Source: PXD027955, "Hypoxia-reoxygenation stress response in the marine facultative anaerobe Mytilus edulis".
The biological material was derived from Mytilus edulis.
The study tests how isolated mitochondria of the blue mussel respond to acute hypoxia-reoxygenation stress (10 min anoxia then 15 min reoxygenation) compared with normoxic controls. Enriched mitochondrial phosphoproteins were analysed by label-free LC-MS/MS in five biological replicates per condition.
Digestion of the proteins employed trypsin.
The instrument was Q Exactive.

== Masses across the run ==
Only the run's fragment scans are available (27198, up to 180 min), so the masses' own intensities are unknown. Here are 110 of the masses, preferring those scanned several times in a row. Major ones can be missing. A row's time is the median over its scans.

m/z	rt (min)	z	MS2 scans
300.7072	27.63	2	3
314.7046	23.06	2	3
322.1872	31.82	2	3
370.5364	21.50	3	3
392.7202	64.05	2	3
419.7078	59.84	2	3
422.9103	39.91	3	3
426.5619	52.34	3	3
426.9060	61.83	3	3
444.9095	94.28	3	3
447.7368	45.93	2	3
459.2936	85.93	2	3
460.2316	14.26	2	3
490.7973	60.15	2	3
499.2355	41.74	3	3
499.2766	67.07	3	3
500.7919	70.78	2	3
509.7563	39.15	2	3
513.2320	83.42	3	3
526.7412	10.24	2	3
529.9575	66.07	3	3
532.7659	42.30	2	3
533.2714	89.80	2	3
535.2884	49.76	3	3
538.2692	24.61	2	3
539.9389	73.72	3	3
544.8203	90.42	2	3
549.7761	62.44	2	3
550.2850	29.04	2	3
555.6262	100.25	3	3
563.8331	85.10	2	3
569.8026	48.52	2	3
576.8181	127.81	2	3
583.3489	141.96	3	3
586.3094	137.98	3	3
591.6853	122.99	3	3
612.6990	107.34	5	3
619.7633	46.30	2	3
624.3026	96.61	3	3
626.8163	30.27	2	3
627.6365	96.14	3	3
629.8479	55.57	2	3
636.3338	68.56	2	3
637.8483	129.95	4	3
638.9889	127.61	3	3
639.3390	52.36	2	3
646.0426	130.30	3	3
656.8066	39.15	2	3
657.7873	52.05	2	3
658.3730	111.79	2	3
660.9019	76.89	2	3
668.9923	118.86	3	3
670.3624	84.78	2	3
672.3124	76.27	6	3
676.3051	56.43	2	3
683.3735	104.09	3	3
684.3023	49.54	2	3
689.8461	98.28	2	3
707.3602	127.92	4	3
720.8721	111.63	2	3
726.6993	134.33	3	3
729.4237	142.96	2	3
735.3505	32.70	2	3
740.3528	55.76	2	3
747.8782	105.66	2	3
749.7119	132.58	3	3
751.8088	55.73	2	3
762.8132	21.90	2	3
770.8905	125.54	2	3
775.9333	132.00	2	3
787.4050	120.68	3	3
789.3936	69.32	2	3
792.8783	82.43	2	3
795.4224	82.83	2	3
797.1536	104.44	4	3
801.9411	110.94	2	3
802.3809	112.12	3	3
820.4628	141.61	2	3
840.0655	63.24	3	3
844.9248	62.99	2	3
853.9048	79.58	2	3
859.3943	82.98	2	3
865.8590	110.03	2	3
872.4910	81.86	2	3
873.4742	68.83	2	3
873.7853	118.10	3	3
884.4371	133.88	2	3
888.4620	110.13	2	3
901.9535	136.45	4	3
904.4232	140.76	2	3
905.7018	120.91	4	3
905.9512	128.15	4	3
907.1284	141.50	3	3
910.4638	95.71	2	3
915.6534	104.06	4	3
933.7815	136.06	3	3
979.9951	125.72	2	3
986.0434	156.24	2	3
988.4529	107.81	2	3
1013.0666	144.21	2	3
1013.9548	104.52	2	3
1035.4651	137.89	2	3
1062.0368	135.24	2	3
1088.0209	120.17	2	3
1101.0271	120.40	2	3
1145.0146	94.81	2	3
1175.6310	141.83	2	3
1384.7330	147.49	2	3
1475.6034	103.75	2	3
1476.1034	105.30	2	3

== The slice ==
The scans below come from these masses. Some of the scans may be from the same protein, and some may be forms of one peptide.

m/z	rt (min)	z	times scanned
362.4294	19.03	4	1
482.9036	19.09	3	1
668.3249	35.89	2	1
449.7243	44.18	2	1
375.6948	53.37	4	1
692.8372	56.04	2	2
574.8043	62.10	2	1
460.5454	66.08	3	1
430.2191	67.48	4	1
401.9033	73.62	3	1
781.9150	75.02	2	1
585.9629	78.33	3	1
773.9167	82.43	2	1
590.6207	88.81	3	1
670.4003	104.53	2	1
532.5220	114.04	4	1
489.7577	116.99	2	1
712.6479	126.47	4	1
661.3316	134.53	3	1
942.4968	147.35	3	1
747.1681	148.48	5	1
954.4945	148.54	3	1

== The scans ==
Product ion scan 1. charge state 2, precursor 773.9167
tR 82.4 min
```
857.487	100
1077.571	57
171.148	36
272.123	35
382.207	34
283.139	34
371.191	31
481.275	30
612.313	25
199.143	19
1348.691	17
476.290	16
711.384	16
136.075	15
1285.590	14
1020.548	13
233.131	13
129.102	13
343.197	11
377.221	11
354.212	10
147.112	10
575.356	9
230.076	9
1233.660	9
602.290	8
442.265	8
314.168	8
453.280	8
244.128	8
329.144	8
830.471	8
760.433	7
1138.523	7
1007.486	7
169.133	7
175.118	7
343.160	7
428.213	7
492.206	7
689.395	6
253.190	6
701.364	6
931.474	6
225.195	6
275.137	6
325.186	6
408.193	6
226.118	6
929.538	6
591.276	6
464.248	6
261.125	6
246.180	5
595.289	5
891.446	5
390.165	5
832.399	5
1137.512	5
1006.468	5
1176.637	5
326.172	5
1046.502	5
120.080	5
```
Fragment matches:
- 147.11: y1
- 246.18: y2
- 377.22: y3
- 476.29: y4
- 575.36: y5
- 760.43: y7
- 857.49: y8
- 1020.55: y9
- 1077.57: y10
- 1176.64: y11
- 1233.66: y12
- 1348.69: y13
- 199.14: b2
- 314.17: b3
- 371.19: b4
- 129.10: y1-H2O
- 171.15: a2
- 343.20: a4
- 272.12: VDG internal
- 283.14: PGQ internal
- 329.14: DGVG internal
- 382.21: PGQV internal
- 481.28: PGQVV internal
- 612.31: PGQVVM internal
- 136.08: immonium Y
Leading candidate: VVDGVGYPGQVVMVK
Est. probability: 99%
Competing matches: n/a
Source protein: Large ribosomal subunit protein bL9m (MEDL_27587, A0A8S3RXI4)

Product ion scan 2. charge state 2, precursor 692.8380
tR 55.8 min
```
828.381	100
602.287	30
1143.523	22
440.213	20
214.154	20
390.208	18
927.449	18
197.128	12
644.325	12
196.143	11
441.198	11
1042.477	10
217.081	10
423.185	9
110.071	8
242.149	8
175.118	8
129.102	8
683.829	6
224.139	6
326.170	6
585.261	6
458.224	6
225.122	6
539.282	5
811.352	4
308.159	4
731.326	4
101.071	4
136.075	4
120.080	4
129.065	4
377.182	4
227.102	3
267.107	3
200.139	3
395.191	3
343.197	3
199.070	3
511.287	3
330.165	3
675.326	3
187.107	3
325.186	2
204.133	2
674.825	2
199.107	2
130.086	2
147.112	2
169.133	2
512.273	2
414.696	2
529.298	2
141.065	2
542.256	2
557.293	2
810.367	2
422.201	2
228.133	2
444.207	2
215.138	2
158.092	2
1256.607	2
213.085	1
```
Fragment matches:
- 175.12: y1
- 390.21: y3
- 602.29: y5
- 731.33: y6
- 828.38: y7
- 414.70: y7(2+)
- 927.45: y8
- 1042.48: y9
- 1143.52: y10
- 1256.61: y11
- 242.15: b2
- 343.20: b3
- 458.22: b4
- 557.29: b5
- 158.09: y1-NH3
- 585.26: y5-NH3
- 810.37: y7-H2O
- 811.35: y7-NH3
- 224.14: b2-H2O
- 225.12: b2-NH3
- 325.19: b3-H2O
- 326.17: b3-NH3
- 440.21: b4-H2O
- 441.20: b4-NH3
- 539.28: b5-H2O
- 101.07: a1
- 214.15: a2
- 529.30: a5
- 683.83: parent-H2O(2+)
- 169.13: VP-CO internal
- 197.13: VP internal
- 199.07: TD-H2O internal
- 199.11: PE-CO internal
- 213.09: PD internal
- 215.14: LT internal
- 217.08: TD internal
- 227.10: PE internal
- 330.17: LTD internal
Leading candidate: QLTDVPEPDSQR
Est. probability: 99%
Competing matches: n/a
Source protein: CYP20A (MEDL_27626, A0A8S3RXN7)

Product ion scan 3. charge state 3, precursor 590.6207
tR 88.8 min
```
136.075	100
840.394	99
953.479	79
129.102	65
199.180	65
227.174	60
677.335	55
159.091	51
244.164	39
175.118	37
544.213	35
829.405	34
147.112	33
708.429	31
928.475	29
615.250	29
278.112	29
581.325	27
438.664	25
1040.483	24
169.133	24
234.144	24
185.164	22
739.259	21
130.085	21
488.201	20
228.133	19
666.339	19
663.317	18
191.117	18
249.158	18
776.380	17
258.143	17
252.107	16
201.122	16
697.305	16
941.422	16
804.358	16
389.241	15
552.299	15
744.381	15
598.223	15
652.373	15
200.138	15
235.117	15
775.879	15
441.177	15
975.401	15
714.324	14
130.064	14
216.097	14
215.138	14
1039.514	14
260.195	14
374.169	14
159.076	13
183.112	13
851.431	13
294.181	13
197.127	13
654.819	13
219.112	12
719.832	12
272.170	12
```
Fragment matches:
- 147.11: y1
- 389.24: y3
- 552.30: y4
- 666.34: y5
- 829.41: y6
- 928.48: y7
- 544.21: b5
- 615.25: b6
- 714.32: b7
- 129.10: y1-H2O
- 130.09: y1-NH3
- 258.14: y2-H2O
- 1039.51: y8-NH3
- 598.22: b6-NH3
- 697.31: b7-NH3
- 441.18: YNY internal
- 136.08: immonium Y
Leading candidate: C[+71.0371]PGNTAVQVYNYLEK
Est. probability: 65%
Competing matches: n/a
Source protein: Major vault protein (MEDL_12087, A0A8S3QQT6), if the peptide is right

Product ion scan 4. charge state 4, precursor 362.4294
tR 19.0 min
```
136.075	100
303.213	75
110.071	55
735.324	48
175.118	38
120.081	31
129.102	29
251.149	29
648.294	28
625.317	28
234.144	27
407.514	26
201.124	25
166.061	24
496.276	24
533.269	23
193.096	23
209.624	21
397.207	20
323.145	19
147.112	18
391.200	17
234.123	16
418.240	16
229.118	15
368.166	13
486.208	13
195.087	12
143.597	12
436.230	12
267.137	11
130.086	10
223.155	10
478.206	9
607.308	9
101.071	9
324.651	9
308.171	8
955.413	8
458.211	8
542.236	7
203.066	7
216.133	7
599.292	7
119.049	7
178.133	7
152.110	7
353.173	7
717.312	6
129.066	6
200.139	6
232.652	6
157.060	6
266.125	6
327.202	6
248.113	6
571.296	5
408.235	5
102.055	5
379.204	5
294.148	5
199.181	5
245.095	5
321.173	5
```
Fragment matches:
- 175.12: y1
- 303.21: y2
- 152.11: y2(2+)
- 418.24: y3
- 209.62: y3(2+)
- 533.27: y4
- 267.14: y4(2+)
- 648.29: y5
- 324.65: y5(2+)
- 735.32: y6
- 368.17: y6(2+)
- 955.41: y8
- 478.21: y8(2+)
- 542.24: y10(2+)
- 407.51: y11(3+)
- 143.60: y2-NH3(2+)
- 717.31: y6-H2O
- 391.20: b8-H2O(2+)
- 199.18: a2
- 101.07: GA-CO internal
- 129.07: GA internal
- 195.09: HG internal
- 203.07: SD internal
- 223.16: IH-CO internal
- 251.15: IH internal
- 266.13: HGA internal
- 308.17: IHG internal
- 323.15: HGAG internal
- 110.07: immonium H
- 136.08: immonium Y
Leading candidate: IIHGAGYSDDDKR
Est. probability: 99%
Competing matches: n/a
Source protein: Guanine nucleotide-binding protein subunit alpha (MEDL_28336, A0A8S3S5V7)

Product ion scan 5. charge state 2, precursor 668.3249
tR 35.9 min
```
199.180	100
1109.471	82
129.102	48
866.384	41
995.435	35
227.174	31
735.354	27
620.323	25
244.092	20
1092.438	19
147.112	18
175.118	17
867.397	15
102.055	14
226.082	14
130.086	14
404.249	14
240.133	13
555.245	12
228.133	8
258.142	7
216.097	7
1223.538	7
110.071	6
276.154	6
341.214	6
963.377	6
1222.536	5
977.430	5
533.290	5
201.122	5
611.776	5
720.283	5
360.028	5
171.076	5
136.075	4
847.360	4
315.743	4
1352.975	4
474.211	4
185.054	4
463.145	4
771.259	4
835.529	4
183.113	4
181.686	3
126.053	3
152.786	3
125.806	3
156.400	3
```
Fragment matches:
- 147.11: y1
- 276.15: y2
- 404.25: y3
- 533.29: y4
- 620.32: y5
- 735.35: y6
- 866.38: y7
- 995.44: y8
- 1109.47: y9
- 555.25: y9(2+)
- 611.78: y10(2+)
- 227.17: b2
- 341.21: b3
- 129.10: y1-H2O
- 130.09: y1-NH3
- 258.14: y2-H2O
- 977.43: y8-H2O
- 1092.44: y9-NH3
- 199.18: a2
- 216.10: NE-CO internal
- 226.08: NE-H2O internal
- 228.13: LN internal
- 244.09: NE internal
- 463.15: EMDS internal
- 102.06: immonium E
Leading candidate: LLNEMDSEKEK
Est. probability: 99%
Competing matches: n/a
Source protein: Major vault protein (MEDL_12087, A0A8S3QQT6)

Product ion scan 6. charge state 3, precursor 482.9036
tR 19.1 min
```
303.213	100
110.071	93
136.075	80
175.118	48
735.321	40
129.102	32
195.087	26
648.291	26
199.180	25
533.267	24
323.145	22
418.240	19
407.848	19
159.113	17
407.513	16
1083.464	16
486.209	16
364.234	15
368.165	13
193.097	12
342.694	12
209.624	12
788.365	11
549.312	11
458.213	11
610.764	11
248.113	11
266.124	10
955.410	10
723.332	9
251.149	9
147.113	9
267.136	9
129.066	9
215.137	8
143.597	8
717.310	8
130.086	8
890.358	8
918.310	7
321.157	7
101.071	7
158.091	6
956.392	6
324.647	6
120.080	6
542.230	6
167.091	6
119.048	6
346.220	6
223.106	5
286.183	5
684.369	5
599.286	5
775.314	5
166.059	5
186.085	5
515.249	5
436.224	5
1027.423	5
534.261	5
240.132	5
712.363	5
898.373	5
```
Same neutral mass as scan 4, at another charge and at about the same time. Recurring here: scan 4's y4(2+), y5, y5(2+), y6, y6(2+), y8, y10(2+) and y11(3+).
Fragment matches:
- 175.12: y1
- 303.21: y2
- 418.24: y3
- 209.62: y3(2+)
- 533.27: y4
- 267.14: y4(2+)
- 648.29: y5
- 324.65: y5(2+)
- 735.32: y6
- 368.17: y6(2+)
- 955.41: y8
- 1083.46: y10
- 542.23: y10(2+)
- 610.76: y11(2+)
- 407.51: y11(3+)
- 364.23: b3
- 549.31: b6
- 158.09: y1-NH3
- 286.18: y2-NH3
- 143.60: y2-NH3(2+)
- 515.25: y4-H2O
- 717.31: y6-H2O
- 346.22: b3-H2O
- 199.18: a2
- 101.07: GA-CO internal
- 129.07: GA internal
- 167.09: HG-CO internal
- 186.09: GAG internal
- 195.09: HG internal
- 251.15: IH internal
- 266.12: HGA internal
- 323.15: HGAG internal
- 110.07: immonium H
- 136.08: immonium Y
- 407.85: y11(3+)+i
Leading candidate: IIHGAGYSDDDKR
Est. probability: 99%
Competing matches: n/a
Source protein: Guanine nucleotide-binding protein subunit alpha (MEDL_28336, A0A8S3S5V7)

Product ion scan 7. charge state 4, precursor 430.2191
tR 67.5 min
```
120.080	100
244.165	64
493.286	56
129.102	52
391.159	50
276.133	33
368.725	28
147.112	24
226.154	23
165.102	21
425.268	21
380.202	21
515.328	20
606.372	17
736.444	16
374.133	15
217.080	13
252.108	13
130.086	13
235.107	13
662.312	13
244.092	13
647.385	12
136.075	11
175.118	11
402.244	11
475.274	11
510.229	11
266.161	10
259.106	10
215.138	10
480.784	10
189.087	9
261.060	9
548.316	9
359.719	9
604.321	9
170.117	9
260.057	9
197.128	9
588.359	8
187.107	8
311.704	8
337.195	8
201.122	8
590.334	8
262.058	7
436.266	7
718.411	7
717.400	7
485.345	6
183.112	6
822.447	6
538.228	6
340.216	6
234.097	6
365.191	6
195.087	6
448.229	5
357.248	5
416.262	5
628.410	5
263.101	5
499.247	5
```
Fragment matches:
- 147.11: y1
- 244.17: y2
- 357.25: y3
- 485.35: y4
- 311.70: y5(2+)
- 340.22: y6(2+)
- 736.44: y7
- 368.73: y7(2+)
- 425.27: y8(2+)
- 276.13: b2
- 391.16: b3
- 538.23: b4
- 129.10: y1-H2O
- 130.09: y1-NH3
- 480.78: y9-H2O(2+)
- 259.11: b2-NH3
- 374.13: b3-NH3
- 510.23: a4
- 189.09: SE-CO internal
- 195.09: GH internal
- 217.08: SE internal
- 235.11: DF-CO internal
- 244.09: QD internal
- 252.11: GGH internal
- 263.10: DF internal
- 266.16: HK internal
- 365.19: LGGH internal
- 380.20: GGHK internal
- 436.27: GHKI internal
- 120.08: immonium F
Leading candidate: FQDFDSELGGHKIPK
Est. probability: 99%
Competing matches: n/a
Source protein: CYP20A (MEDL_27626, A0A8S3RXN7)
Probably co-isolated: KPDGTYIINLR/3 at m/z 430.58, with y1 175.12, b2 226.15, y3 402.24, b5 499.25, y4 515.33, y5 628.41, b6 662.31

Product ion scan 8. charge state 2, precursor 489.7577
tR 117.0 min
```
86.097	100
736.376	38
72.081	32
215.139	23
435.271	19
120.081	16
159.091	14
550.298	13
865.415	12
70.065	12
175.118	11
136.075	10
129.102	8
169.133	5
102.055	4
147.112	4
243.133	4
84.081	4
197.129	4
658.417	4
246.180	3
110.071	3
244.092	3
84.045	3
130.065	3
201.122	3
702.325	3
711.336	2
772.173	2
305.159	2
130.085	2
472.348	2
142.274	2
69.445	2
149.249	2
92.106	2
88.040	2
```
Fragment matches:
- 175.12: y1
- 435.27: y3
- 550.30: y4
- 736.38: y5
- 865.42: y6
- 243.13: b2
- 305.16: y2-NH3
- 215.14: a2
- 84.05: immonium E-H2O
- 86.10: immonium L/I
- 88.04: immonium D
- 102.06: immonium E
- 120.08: immonium F
- 159.09: immonium W
Leading candidate: IEWDLFR
Est. probability: 99%
Competing matches: n/a
Source protein: COLEC12 (MEDL_28617, A0A8S3S690)

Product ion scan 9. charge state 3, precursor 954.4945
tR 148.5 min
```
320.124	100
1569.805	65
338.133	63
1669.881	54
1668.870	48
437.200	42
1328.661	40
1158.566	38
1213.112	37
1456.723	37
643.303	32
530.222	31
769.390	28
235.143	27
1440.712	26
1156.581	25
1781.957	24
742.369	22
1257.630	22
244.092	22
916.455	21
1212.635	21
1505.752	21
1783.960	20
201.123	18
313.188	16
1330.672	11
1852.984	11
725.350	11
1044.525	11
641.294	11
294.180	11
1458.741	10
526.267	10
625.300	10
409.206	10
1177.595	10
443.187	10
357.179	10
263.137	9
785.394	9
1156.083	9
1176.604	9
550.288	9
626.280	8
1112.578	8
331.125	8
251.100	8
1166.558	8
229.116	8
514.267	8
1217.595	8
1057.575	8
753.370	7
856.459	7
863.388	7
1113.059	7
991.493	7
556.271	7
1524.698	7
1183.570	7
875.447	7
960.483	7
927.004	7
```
Fragment matches:
- 294.18: y2
- 526.27: y4
- 641.29: y5
- 769.39: y6
- 916.46: y7
- 1044.53: y8
- 1158.57: y9
- 1257.63: y10
- 1328.66: y11
- 1456.72: y12
- 1569.81: y13
- 785.39: y13(2+)
- 1668.87: y14
- 1781.96: y15
- 1852.98: y16
- 927.00: y16(2+)
- 1112.58: y19(2+)
- 1156.08: y20(2+)
- 1212.64: y21(2+)
- 338.13: b3
- 437.20: b4
- 550.29: b5
- 320.12: b3-H2O
- 863.39: b8-NH3
- 409.21: a4
- 201.12: LS internal
- 235.14: YV-CO internal
- 244.09: DQ internal
- 251.10: SY internal
- 263.14: YV internal
- 313.19: QAI internal
- 331.13: SDQ internal
- 443.19: DQQA internal
- 1156.58: y20(2+)+i
- 1669.88: y14+i
Leading candidate: SSYVLSDQQAIVLQAVNQFKDTMFK isolated at M+1
Est. probability: 90%
Competing matches: SSYVLSDQ[+0.9840]QAIVLQAVNQFKDTMFK - 5%
The extra dalton could be deamidation or an isotope peak.
Source protein: Major vault protein (MEDL_12087, A0A8S3QQT6)

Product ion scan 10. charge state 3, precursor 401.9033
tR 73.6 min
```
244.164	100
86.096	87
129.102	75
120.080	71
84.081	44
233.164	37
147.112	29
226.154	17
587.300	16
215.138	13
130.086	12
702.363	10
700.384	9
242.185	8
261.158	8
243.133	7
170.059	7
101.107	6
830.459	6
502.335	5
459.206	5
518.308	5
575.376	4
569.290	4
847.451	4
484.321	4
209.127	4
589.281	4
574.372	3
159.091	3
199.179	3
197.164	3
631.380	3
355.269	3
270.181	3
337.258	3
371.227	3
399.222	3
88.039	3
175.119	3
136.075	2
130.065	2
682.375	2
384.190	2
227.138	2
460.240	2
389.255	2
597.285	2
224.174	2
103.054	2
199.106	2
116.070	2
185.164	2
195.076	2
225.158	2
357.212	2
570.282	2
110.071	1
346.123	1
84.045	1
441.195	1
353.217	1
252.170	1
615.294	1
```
Fragment matches:
- 147.11: y1
- 261.16: y2
- 502.34: y4
- 589.28: b6
- 702.36: b7
- 830.46: b8
- 129.10: y1-H2O
- 130.09: y1-NH3
- 357.21: y3-NH3
- 484.32: y4-H2O
- 355.27: IKL internal
- 84.05: immonium E-H2O
- 84.08: immonium K-NH3
- 86.10: immonium L/I
- 101.11: immonium K
Leading candidate: SEATISIKLNK
Est. probability: 95%
Competing matches: n/a
Source protein: Uncharacterized protein (MEDL_1528, A0A8S3PQ86)

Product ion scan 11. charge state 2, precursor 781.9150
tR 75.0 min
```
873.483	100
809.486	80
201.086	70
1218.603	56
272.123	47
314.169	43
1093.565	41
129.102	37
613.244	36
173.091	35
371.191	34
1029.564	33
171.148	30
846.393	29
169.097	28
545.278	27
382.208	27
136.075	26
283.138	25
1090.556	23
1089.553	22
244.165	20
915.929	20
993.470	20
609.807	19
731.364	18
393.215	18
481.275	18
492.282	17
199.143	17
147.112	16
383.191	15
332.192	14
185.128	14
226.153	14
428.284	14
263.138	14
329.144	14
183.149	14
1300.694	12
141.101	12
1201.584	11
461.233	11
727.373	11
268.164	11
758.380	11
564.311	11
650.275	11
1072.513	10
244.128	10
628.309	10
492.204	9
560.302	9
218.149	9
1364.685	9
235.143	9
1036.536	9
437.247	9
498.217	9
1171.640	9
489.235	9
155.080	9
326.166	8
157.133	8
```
Compared with scan 1, this peptide measures about 16.00 Da heavier. Shared peaks include scan 1's b2, b3, b4 and y1. Shifted by that mass: that scan's y3 to 393.22, y4 to 492.28, y8 to 873.48, y9 to 1036.54, y10 to 1093.57.
Fragment matches:
- 147.11: y1
- 393.22: y3
- 492.28: y4
- 873.48: y8
- 437.25: y8(2+)
- 1036.54: y9
- 1093.57: y10
- 1364.69: y13
- 199.14: b2
- 314.17: b3
- 371.19: b4
- 129.10: y1-H2O
- 428.28: y4-CH4SO
- 809.49: y8-CH4SO
- 1029.56: y10-CH4SO
- 171.15: a2
- 272.12: VDG internal
- 283.14: PGQ internal
- 329.14: DGVG internal
- 382.21: PGQV internal
- 481.28: PGQVV internal
- 628.31: PGQVVM[+15.9949] internal
- 136.08: immonium Y
Leading candidate: VVDGVGYPGQVVM[+15.9949]VK
Est. probability: 99%
Competing matches: n/a
Source protein: Large ribosomal subunit protein bL9m (MEDL_27587, A0A8S3RXI4)

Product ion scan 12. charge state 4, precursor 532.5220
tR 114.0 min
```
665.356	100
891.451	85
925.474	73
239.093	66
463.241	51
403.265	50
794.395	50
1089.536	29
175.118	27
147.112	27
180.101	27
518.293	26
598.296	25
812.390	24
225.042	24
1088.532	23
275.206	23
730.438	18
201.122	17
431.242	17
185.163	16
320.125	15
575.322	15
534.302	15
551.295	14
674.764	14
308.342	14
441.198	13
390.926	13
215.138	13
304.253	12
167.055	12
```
Fragment matches:
- 147.11: y1
- 275.21: y2
- 403.27: y4
- 518.29: y5
- 665.36: y6
- 794.40: y7
- 891.45: y8
- 598.30: b5
- 925.47: b8
- 463.24: b8(2+)
- 1088.53: b9
- 534.30: b5-CH4SO
- 201.12: LS internal
- 1089.54: b9+i
Leading candidate: IM[+15.9949]LSHLVDYFPEFDGAKK isolated at M+1
Est. probability: 95%
Competing matches: n/a
Source protein: Guanine nucleotide-binding protein subunit alpha (MEDL_28336, A0A8S3S5V7)

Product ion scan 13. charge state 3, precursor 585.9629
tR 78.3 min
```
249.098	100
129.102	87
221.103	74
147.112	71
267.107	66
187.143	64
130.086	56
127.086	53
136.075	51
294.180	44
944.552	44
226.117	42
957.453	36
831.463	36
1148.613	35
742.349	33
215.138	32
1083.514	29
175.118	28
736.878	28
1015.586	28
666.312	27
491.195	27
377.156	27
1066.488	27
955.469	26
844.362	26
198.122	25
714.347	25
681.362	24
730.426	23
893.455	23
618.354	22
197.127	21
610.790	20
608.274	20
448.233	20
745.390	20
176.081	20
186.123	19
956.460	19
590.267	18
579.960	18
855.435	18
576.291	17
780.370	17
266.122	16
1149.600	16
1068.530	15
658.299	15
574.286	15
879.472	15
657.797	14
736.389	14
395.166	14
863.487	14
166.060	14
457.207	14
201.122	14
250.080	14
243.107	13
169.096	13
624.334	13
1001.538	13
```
Fragment matches:
- 147.11: y1
- 294.18: y2
- 1001.54: y8
- 1148.61: y9
- 624.33: y10(2+)
- 681.36: y11(2+)
- 745.39: y12(2+)
- 267.11: b2
- 395.17: b3
- 608.27: b5
- 610.79: b10(2+)
- 129.10: y1-H2O
- 130.09: y1-NH3
- 736.39: y12-H2O(2+)
- 736.88: y12-NH3(2+)
- 249.10: b2-H2O
- 377.16: b3-H2O
- 491.20: b4-H2O
- 590.27: b5-H2O
- 666.31: b11-H2O(2+)
- 579.96: parent-H2O(3+)
Leading candidate: EHQNVFDRPPELFK
Est. probability: 99%
Competing matches: n/a
Source protein: CYP20A (MEDL_27626, A0A8S3RXN7)

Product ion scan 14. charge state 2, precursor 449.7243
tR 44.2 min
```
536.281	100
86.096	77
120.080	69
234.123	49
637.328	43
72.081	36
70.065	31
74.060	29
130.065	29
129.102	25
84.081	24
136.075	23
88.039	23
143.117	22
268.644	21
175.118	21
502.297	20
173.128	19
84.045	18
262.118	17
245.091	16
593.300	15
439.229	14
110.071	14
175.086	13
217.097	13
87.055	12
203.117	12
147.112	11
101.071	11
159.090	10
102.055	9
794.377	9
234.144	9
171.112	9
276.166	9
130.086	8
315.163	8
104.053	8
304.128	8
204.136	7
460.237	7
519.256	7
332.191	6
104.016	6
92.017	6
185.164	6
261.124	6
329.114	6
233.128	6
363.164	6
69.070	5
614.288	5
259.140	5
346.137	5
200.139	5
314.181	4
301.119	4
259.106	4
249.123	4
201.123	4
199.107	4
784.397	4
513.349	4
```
Fragment matches:
- 175.12: y1
- 276.17: y2
- 439.23: y3
- 536.28: y4
- 268.64: y4(2+)
- 637.33: y5
- 784.40: y6
- 262.12: b2
- 363.16: b3
- 259.14: y2-NH3
- 519.26: y4-NH3
- 245.09: b2-NH3
- 346.14: b3-NH3
- 87.06: a1
- 234.12: a2
- 171.11: TP-CO internal
- 199.11: TP internal
- 233.13: PY-CO internal
- 249.12: FT internal
- 261.12: PY internal
- 70.07: immonium P
- 74.06: immonium T
- 120.08: immonium F
- 136.08: immonium Y
Leading candidate: NFTPYTR
Est. probability: 99%
Competing matches: n/a
Source protein: Large ribosomal subunit protein bL9m (MEDL_27587, A0A8S3RXI4)

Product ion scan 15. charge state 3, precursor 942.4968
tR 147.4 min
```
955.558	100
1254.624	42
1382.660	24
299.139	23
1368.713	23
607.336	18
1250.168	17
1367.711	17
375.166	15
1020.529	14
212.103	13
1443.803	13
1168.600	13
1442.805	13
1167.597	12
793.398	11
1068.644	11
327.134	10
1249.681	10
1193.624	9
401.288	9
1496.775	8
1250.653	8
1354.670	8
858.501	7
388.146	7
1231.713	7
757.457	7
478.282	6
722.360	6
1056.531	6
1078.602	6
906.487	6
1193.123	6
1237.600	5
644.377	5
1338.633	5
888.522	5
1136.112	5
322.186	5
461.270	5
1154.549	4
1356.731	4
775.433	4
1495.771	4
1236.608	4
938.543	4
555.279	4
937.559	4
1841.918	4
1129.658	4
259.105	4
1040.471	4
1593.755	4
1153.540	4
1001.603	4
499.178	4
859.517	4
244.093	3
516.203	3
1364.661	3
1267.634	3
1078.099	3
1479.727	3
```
Fragment matches:
- 401.29: y3
- 644.38: y5
- 757.46: y6
- 858.50: y7
- 955.56: y8
- 478.28: y8(2+)
- 1068.64: y9
- 1231.71: y10
- 1442.81: y12
- 1078.10: y18(2+)
- 1193.12: y20(2+)
- 1249.68: y21(2+)
- 327.13: b2
- 1040.47: b8
- 1382.66: b11
- 1479.73: b12
- 1593.76: b13
- 937.56: y8-H2O
- 938.54: y8-NH3
- 1364.66: b11-H2O
- 299.14: a2
- 1354.67: a11
- 212.10: PN internal
- 244.09: QD internal
- 375.17: PNY internal
- 555.28: PTLQD internal
- 1078.60: y18(2+)+i
- 1193.62: y20(2+)+i
- 1443.80: y12+i
Leading candidate: YYLDDVDRLTQPNYLPTLQDILR isolated at M+1
Est. probability: 85%
Competing matches: n/a
Source protein: Guanine nucleotide-binding protein subunit alpha (MEDL_28336, A0A8S3S5V7)

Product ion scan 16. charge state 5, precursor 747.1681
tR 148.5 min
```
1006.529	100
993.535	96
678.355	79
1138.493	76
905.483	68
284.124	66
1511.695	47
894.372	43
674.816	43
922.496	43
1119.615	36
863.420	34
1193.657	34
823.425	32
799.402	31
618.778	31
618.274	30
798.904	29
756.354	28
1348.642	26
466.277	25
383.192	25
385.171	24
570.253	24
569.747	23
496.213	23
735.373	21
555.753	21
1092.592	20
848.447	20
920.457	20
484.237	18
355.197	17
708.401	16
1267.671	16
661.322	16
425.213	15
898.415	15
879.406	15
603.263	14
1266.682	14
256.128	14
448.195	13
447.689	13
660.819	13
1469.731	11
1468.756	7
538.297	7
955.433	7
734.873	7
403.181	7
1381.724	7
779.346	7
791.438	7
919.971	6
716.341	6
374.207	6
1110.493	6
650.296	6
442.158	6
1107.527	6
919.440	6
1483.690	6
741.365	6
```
Fragment matches:
- 466.28: y3
- 678.36: y5
- 791.44: y6
- 905.48: y8
- 1006.53: y9
- 1119.62: y10
- 1266.68: y11
- 1381.72: y12
- 1468.76: y13
- 734.87: y13(2+)
- 798.90: y15(2+)
- 863.42: y16(2+)
- 919.97: y17(2+)
- 650.30: b5
- 779.35: b6
- 894.37: b7
- 447.69: b7(2+)
- 496.21: b8(2+)
- 1138.49: b9
- 569.75: b9(2+)
- 618.27: b10(2+)
- 1348.64: b11
- 674.82: b11(2+)
- 1511.70: b12
- 756.35: b12(2+)
- 661.32: y5-NH3
- 1110.49: a9
- 1483.69: a12
- 284.12: PGE internal
- 374.21: PLY internal
- 383.19: PGEV internal
- 570.25: b9(2+)+i
- 618.78: b10(2+)+i
- 799.40: y15(2+)+i
Leading candidate: DIHFHEDPFPLYPGEVLEGASDFLTGGLPDYKR
Est. probability: 99%
Competing matches: n/a
Source protein: Major vault protein (MEDL_12087, A0A8S3QQT6)

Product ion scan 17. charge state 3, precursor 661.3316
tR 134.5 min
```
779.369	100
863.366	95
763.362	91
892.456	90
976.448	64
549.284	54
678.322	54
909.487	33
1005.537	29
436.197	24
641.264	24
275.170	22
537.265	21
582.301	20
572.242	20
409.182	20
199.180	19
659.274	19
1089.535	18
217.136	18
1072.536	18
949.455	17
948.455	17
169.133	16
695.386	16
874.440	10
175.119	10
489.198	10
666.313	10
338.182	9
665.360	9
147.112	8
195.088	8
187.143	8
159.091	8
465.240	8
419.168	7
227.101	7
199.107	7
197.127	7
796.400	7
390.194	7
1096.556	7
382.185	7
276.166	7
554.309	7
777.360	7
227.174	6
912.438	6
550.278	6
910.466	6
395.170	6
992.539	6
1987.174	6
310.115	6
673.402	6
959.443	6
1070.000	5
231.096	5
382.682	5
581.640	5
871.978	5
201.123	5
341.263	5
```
Fragment matches:
- 147.11: y1
- 275.17: y3
- 390.19: y4
- 537.27: y5
- 666.31: y6
- 763.36: y7
- 382.19: y7(2+)
- 582.30: b5
- 695.39: b6
- 909.49: b8
- 1072.54: b9
- 201.12: y2-NH3
- 217.14: a2
- 554.31: a5
- 338.18: LSH internal
- 465.24: HLVD internal
- 489.20: PEFD internal
Leading candidate: IMLSHLVDYFPEFDGAK
Est. probability: 98%
Competing matches: n/a
Source protein: Guanine nucleotide-binding protein subunit alpha (MEDL_28336, A0A8S3S5V7)
Probably co-isolated: HGDVYSFGIILTELC[+57.0215]TR/3 at m/z 661.00, with y1 175.12, b2 195.09, y2 276.17, b3 310.12, b4 409.18, y3 436.20, y4 549.28, b5 572.24, b6 659.27, y5 678.32, y6 779.37, b8 863.37, y7 892.46, b9 976.45, y8 1005.54, b10 1089.54

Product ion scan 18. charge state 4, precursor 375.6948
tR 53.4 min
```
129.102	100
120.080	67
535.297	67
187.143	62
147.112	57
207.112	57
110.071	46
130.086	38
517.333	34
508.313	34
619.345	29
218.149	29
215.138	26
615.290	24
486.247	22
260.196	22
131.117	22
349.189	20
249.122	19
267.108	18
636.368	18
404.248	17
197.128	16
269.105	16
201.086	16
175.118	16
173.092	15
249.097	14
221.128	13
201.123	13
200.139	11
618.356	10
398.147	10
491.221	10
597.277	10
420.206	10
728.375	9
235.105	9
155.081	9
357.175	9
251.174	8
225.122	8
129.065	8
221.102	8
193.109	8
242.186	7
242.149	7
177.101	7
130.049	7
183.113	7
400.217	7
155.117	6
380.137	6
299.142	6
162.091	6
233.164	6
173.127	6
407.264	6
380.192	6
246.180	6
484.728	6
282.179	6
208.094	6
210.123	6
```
Fragment matches:
- 147.11: y1
- 218.15: y2
- 349.19: y3
- 486.25: y4
- 615.29: y5
- 728.38: y6
- 242.19: b2
- 129.10: y1-H2O
- 130.09: y1-NH3
- 200.14: y2-H2O
- 201.12: y2-NH3
- 597.28: y5-H2O
- 299.14: y5-H2O(2+)
- 420.21: y7-H2O(2+)
- 484.73: y8-H2O(2+)
- 380.14: EHM-H2O internal
- 380.19: IEH internal
- 398.15: EHM internal
- 400.22: KAEA internal
- 110.07: immonium H
Leading candidate: LKAEAEEIEHMAK isolated at M+1
Est. probability: 99%
Competing matches: n/a
Source protein: Major vault protein (MEDL_12087, A0A8S3QQT6)

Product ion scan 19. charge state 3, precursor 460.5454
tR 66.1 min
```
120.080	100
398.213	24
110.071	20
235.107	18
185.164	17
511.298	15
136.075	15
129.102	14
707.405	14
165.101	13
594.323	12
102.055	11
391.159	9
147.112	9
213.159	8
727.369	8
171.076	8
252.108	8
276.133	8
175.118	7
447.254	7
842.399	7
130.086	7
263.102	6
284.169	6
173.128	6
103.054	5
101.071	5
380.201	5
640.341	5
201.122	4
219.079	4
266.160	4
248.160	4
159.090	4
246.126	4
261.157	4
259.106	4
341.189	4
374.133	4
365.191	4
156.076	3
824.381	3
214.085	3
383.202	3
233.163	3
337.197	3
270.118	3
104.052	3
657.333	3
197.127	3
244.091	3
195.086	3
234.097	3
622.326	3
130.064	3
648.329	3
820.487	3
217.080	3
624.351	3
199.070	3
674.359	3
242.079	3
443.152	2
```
Relative to scan 7, the neutral mass is about 338.23 Da lighter. The peaks in common include that scan's b2, b3 and y1. Moved by the same mass: that scan's y7 to 398.21 (y4 here).
Fragment matches:
- 147.11: y1
- 284.17: y2
- 341.19: y3
- 398.21: y4
- 511.30: y5
- 640.34: y6
- 727.37: y7
- 842.40: y8
- 276.13: b2
- 391.16: b3
- 129.10: y1-H2O
- 130.09: y1-NH3
- 266.16: y2-H2O
- 380.20: y4-H2O
- 622.33: y6-H2O
- 824.38: y8-H2O
- 259.11: b2-NH3
- 374.13: b3-NH3
- 195.09: GH internal
- 199.07: SE-H2O internal
- 217.08: SE internal
- 235.11: DF-CO internal
- 244.09: QD internal
- 252.11: GGH internal
- 263.10: DF internal
- 365.19: LGGH internal
- 101.07: immonium Q
- 102.06: immonium E
- 110.07: immonium H
- 120.08: immonium F
Leading candidate: FQDFDSELGGHK
Est. probability: 99%
Competing matches: n/a
Source protein: CYP20A (MEDL_27626, A0A8S3RXN7)

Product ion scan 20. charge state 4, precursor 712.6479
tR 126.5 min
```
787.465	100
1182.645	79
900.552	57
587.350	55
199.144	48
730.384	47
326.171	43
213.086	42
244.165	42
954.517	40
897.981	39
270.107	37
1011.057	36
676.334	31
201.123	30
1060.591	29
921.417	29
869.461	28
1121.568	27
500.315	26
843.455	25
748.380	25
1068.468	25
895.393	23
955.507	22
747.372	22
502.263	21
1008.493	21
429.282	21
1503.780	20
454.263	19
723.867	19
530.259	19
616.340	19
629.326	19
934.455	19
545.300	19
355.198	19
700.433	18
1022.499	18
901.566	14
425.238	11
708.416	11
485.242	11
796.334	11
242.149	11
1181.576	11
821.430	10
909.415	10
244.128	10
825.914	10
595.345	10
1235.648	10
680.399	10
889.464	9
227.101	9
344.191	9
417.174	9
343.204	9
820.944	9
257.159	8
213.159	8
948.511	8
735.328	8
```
Fragment matches:
- 244.17: y2
- 429.28: y4
- 500.32: y5
- 587.35: y6
- 700.43: y7
- 787.47: y8
- 900.55: y9
- 820.94: y15(2+)
- 869.46: y16(2+)
- 897.98: y17(2+)
- 954.52: y18(2+)
- 1011.06: y19(2+)
- 1060.59: y20(2+)
- 199.14: b2
- 242.15: y5-NH3(2+)
- 889.46: y17-NH3(2+)
- 257.16: AGK internal
- 270.11: GPD internal
- 326.17: PDL internal
- 344.19: SAGK internal
- 417.17: FGPD internal
- 425.24: PDLV internal
Leading candidate: VVFGPDLVILGPHENFNVLSLSAGKPK
Est. probability: 99%
Competing matches: n/a
Source protein: Major vault protein (MEDL_12087, A0A8S3QQT6)

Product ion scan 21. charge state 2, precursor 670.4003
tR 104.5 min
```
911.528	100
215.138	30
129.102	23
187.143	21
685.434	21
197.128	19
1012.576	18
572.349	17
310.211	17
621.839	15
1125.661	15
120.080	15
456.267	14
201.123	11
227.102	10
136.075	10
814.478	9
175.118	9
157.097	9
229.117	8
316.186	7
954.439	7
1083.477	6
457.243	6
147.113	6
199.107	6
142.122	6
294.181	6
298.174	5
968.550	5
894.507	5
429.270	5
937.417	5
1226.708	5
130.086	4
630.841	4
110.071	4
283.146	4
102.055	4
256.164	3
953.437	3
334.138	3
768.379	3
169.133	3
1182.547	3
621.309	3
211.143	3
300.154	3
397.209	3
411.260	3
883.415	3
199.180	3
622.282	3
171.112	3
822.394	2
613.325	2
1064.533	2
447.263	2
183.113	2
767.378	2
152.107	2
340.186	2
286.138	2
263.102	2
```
Fragment matches:
- 175.12: y1
- 572.35: y5
- 685.43: y6
- 814.48: y7
- 911.53: y8
- 456.27: y8(2+)
- 1012.58: y9
- 1125.66: y10
- 1226.71: y11
- 215.14: b2
- 429.27: b4
- 894.51: y8-NH3
- 447.26: y8-H2O(2+)
- 197.13: b2-H2O
- 310.21: b3-H2O
- 411.26: b4-H2O
- 187.14: a2
- 171.11: IG internal
- 199.11: TP internal
- 227.10: PE internal
- 298.17: TLT-H2O internal
- 300.15: EIG internal
- 316.19: TLT internal
- 340.19: PEI internal
- 397.21: PEIG internal
- 102.06: immonium E
Leading candidate: ITLTPEIGLNLR
Est. probability: 99%
Competing matches: n/a
Source protein: Major vault protein (MEDL_12087, A0A8S3QQT6)
Probably co-isolated: GVVEADFYYFK/2 at m/z 669.32, with y1 147.11, b2 157.10, b3 256.16, y2 294.18, y3 457.24, y5 767.38, y7 953.44

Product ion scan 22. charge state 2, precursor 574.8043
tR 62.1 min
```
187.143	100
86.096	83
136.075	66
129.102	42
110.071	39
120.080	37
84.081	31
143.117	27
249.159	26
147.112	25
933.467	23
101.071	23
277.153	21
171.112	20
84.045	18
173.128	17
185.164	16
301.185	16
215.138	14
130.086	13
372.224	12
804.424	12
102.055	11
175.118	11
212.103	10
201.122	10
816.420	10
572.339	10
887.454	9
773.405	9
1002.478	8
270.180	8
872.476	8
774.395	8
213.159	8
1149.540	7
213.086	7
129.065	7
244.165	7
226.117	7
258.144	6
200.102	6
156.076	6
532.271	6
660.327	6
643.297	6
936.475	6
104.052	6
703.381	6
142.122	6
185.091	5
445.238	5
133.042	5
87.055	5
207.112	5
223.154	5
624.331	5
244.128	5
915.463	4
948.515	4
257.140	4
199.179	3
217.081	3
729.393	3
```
Fragment matches:
- 147.11: y1
- 244.17: y2
- 301.19: y3
- 372.22: y4
- 572.34: y6
- 703.38: y7
- 804.42: y8
- 933.47: y9
- 215.14: b2
- 129.10: y1-H2O
- 130.09: y1-NH3
- 915.46: y9-H2O
- 187.14: a2
- 226.12: AGP internal
- 84.05: immonium E-H2O
- 84.08: immonium K-NH3
- 86.10: immonium L/I
- 102.06: immonium E
- 104.05: immonium M
Leading candidate: TIETMSIAGPK isolated at M+1
Est. probability: 99%
Competing matches: n/a
Source protein: Major vault protein (MEDL_12087, A0A8S3QQT6)

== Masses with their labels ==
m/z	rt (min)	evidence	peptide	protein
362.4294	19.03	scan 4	IIHGAGYSDDDKR	Guanine nucleotide-binding protein subunit alpha (A0A8S3S5V7)
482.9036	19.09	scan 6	IIHGAGYSDDDKR	Guanine nucleotide-binding protein subunit alpha (A0A8S3S5V7)
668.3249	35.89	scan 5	LLNEMDSEKEK	Major vault protein (A0A8S3QQT6)
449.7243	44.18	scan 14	NFTPYTR	Large ribosomal subunit protein bL9m (A0A8S3RXI4)
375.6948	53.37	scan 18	LKAEAEEIEHMAK isolated at M+1	Major vault protein (A0A8S3QQT6)
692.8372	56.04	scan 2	QLTDVPEPDSQR	CYP20A (A0A8S3RXN7)
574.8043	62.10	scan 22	TIETMSIAGPK isolated at M+1	Major vault protein (A0A8S3QQT6)
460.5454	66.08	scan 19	FQDFDSELGGHK	CYP20A (A0A8S3RXN7)
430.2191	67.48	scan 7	FQDFDSELGGHKIPK	CYP20A (A0A8S3RXN7)
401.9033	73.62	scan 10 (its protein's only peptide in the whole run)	SEATISIKLNK	Uncharacterized protein (A0A8S3PQ86) (rests on one peptide)
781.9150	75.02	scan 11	VVDGVGYPGQVVM[+15.9949]VK	Large ribosomal subunit protein bL9m (A0A8S3RXI4)
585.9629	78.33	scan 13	EHQNVFDRPPELFK	CYP20A (A0A8S3RXN7)
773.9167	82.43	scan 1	VVDGVGYPGQVVMVK	Large ribosomal subunit protein bL9m (A0A8S3RXI4)
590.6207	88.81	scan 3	C[+71.0371]PGNTAVQVYNYLEK (uncertain)	Major vault protein (A0A8S3QQT6), if the peptide is right
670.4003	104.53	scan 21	ITLTPEIGLNLR	Major vault protein (A0A8S3QQT6)
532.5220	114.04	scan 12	IM[+15.9949]LSHLVDYFPEFDGAKK isolated at M+1	Guanine nucleotide-binding protein subunit alpha (A0A8S3S5V7)
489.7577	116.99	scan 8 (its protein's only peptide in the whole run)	IEWDLFR	COLEC12 (A0A8S3S690) (rests on one peptide)
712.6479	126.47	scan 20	VVFGPDLVILGPHENFNVLSLSAGKPK	Major vault protein (A0A8S3QQT6)
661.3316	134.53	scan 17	IMLSHLVDYFPEFDGAK	Guanine nucleotide-binding protein subunit alpha (A0A8S3S5V7)
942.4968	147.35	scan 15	YYLDDVDRLTQPNYLPTLQDILR isolated at M+1	Guanine nucleotide-binding protein subunit alpha (A0A8S3S5V7)
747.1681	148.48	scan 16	DIHFHEDPFPLYPGEVLEGASDFLTGGLPDYKR	Major vault protein (A0A8S3QQT6)
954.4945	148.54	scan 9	SSYVLSDQQAIVLQAVNQFKDTMFK isolated at M+1	Major vault protein (A0A8S3QQT6)

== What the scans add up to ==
- Scans 1, 11 and 14: 2 peptides of Large ribosomal subunit protein bL9m (MEDL_27587, A0A8S3RXI4). These scans cover residues 82-96 and 136-142 of its 253 residues.
- Scans 2, 7, 13 and 19: 4 peptides of CYP20A (MEDL_27626, A0A8S3RXN7). These scans cover residues 89-102, 210-221 and 349-363 of its 468 residues.
- Scans 4, 6, 12, 15 and 17: 4 peptides of Guanine nucleotide-binding protein subunit alpha (MEDL_28336, A0A8S3S5V7). These scans cover residues 57-69, 155-177 and 279-296 of its 367 residues.
- Scans 5, 9, 16, 18, 20, 21 and 22: 7 peptides of Major vault protein (MEDL_12087, A0A8S3QQT6). These scans cover residues 815-847, 958-969, 1062-1086, 1224-1250, 1403-1413, 1456-1468 and 1516-1526 of its 1565 residues. Scan 3 may belong here too.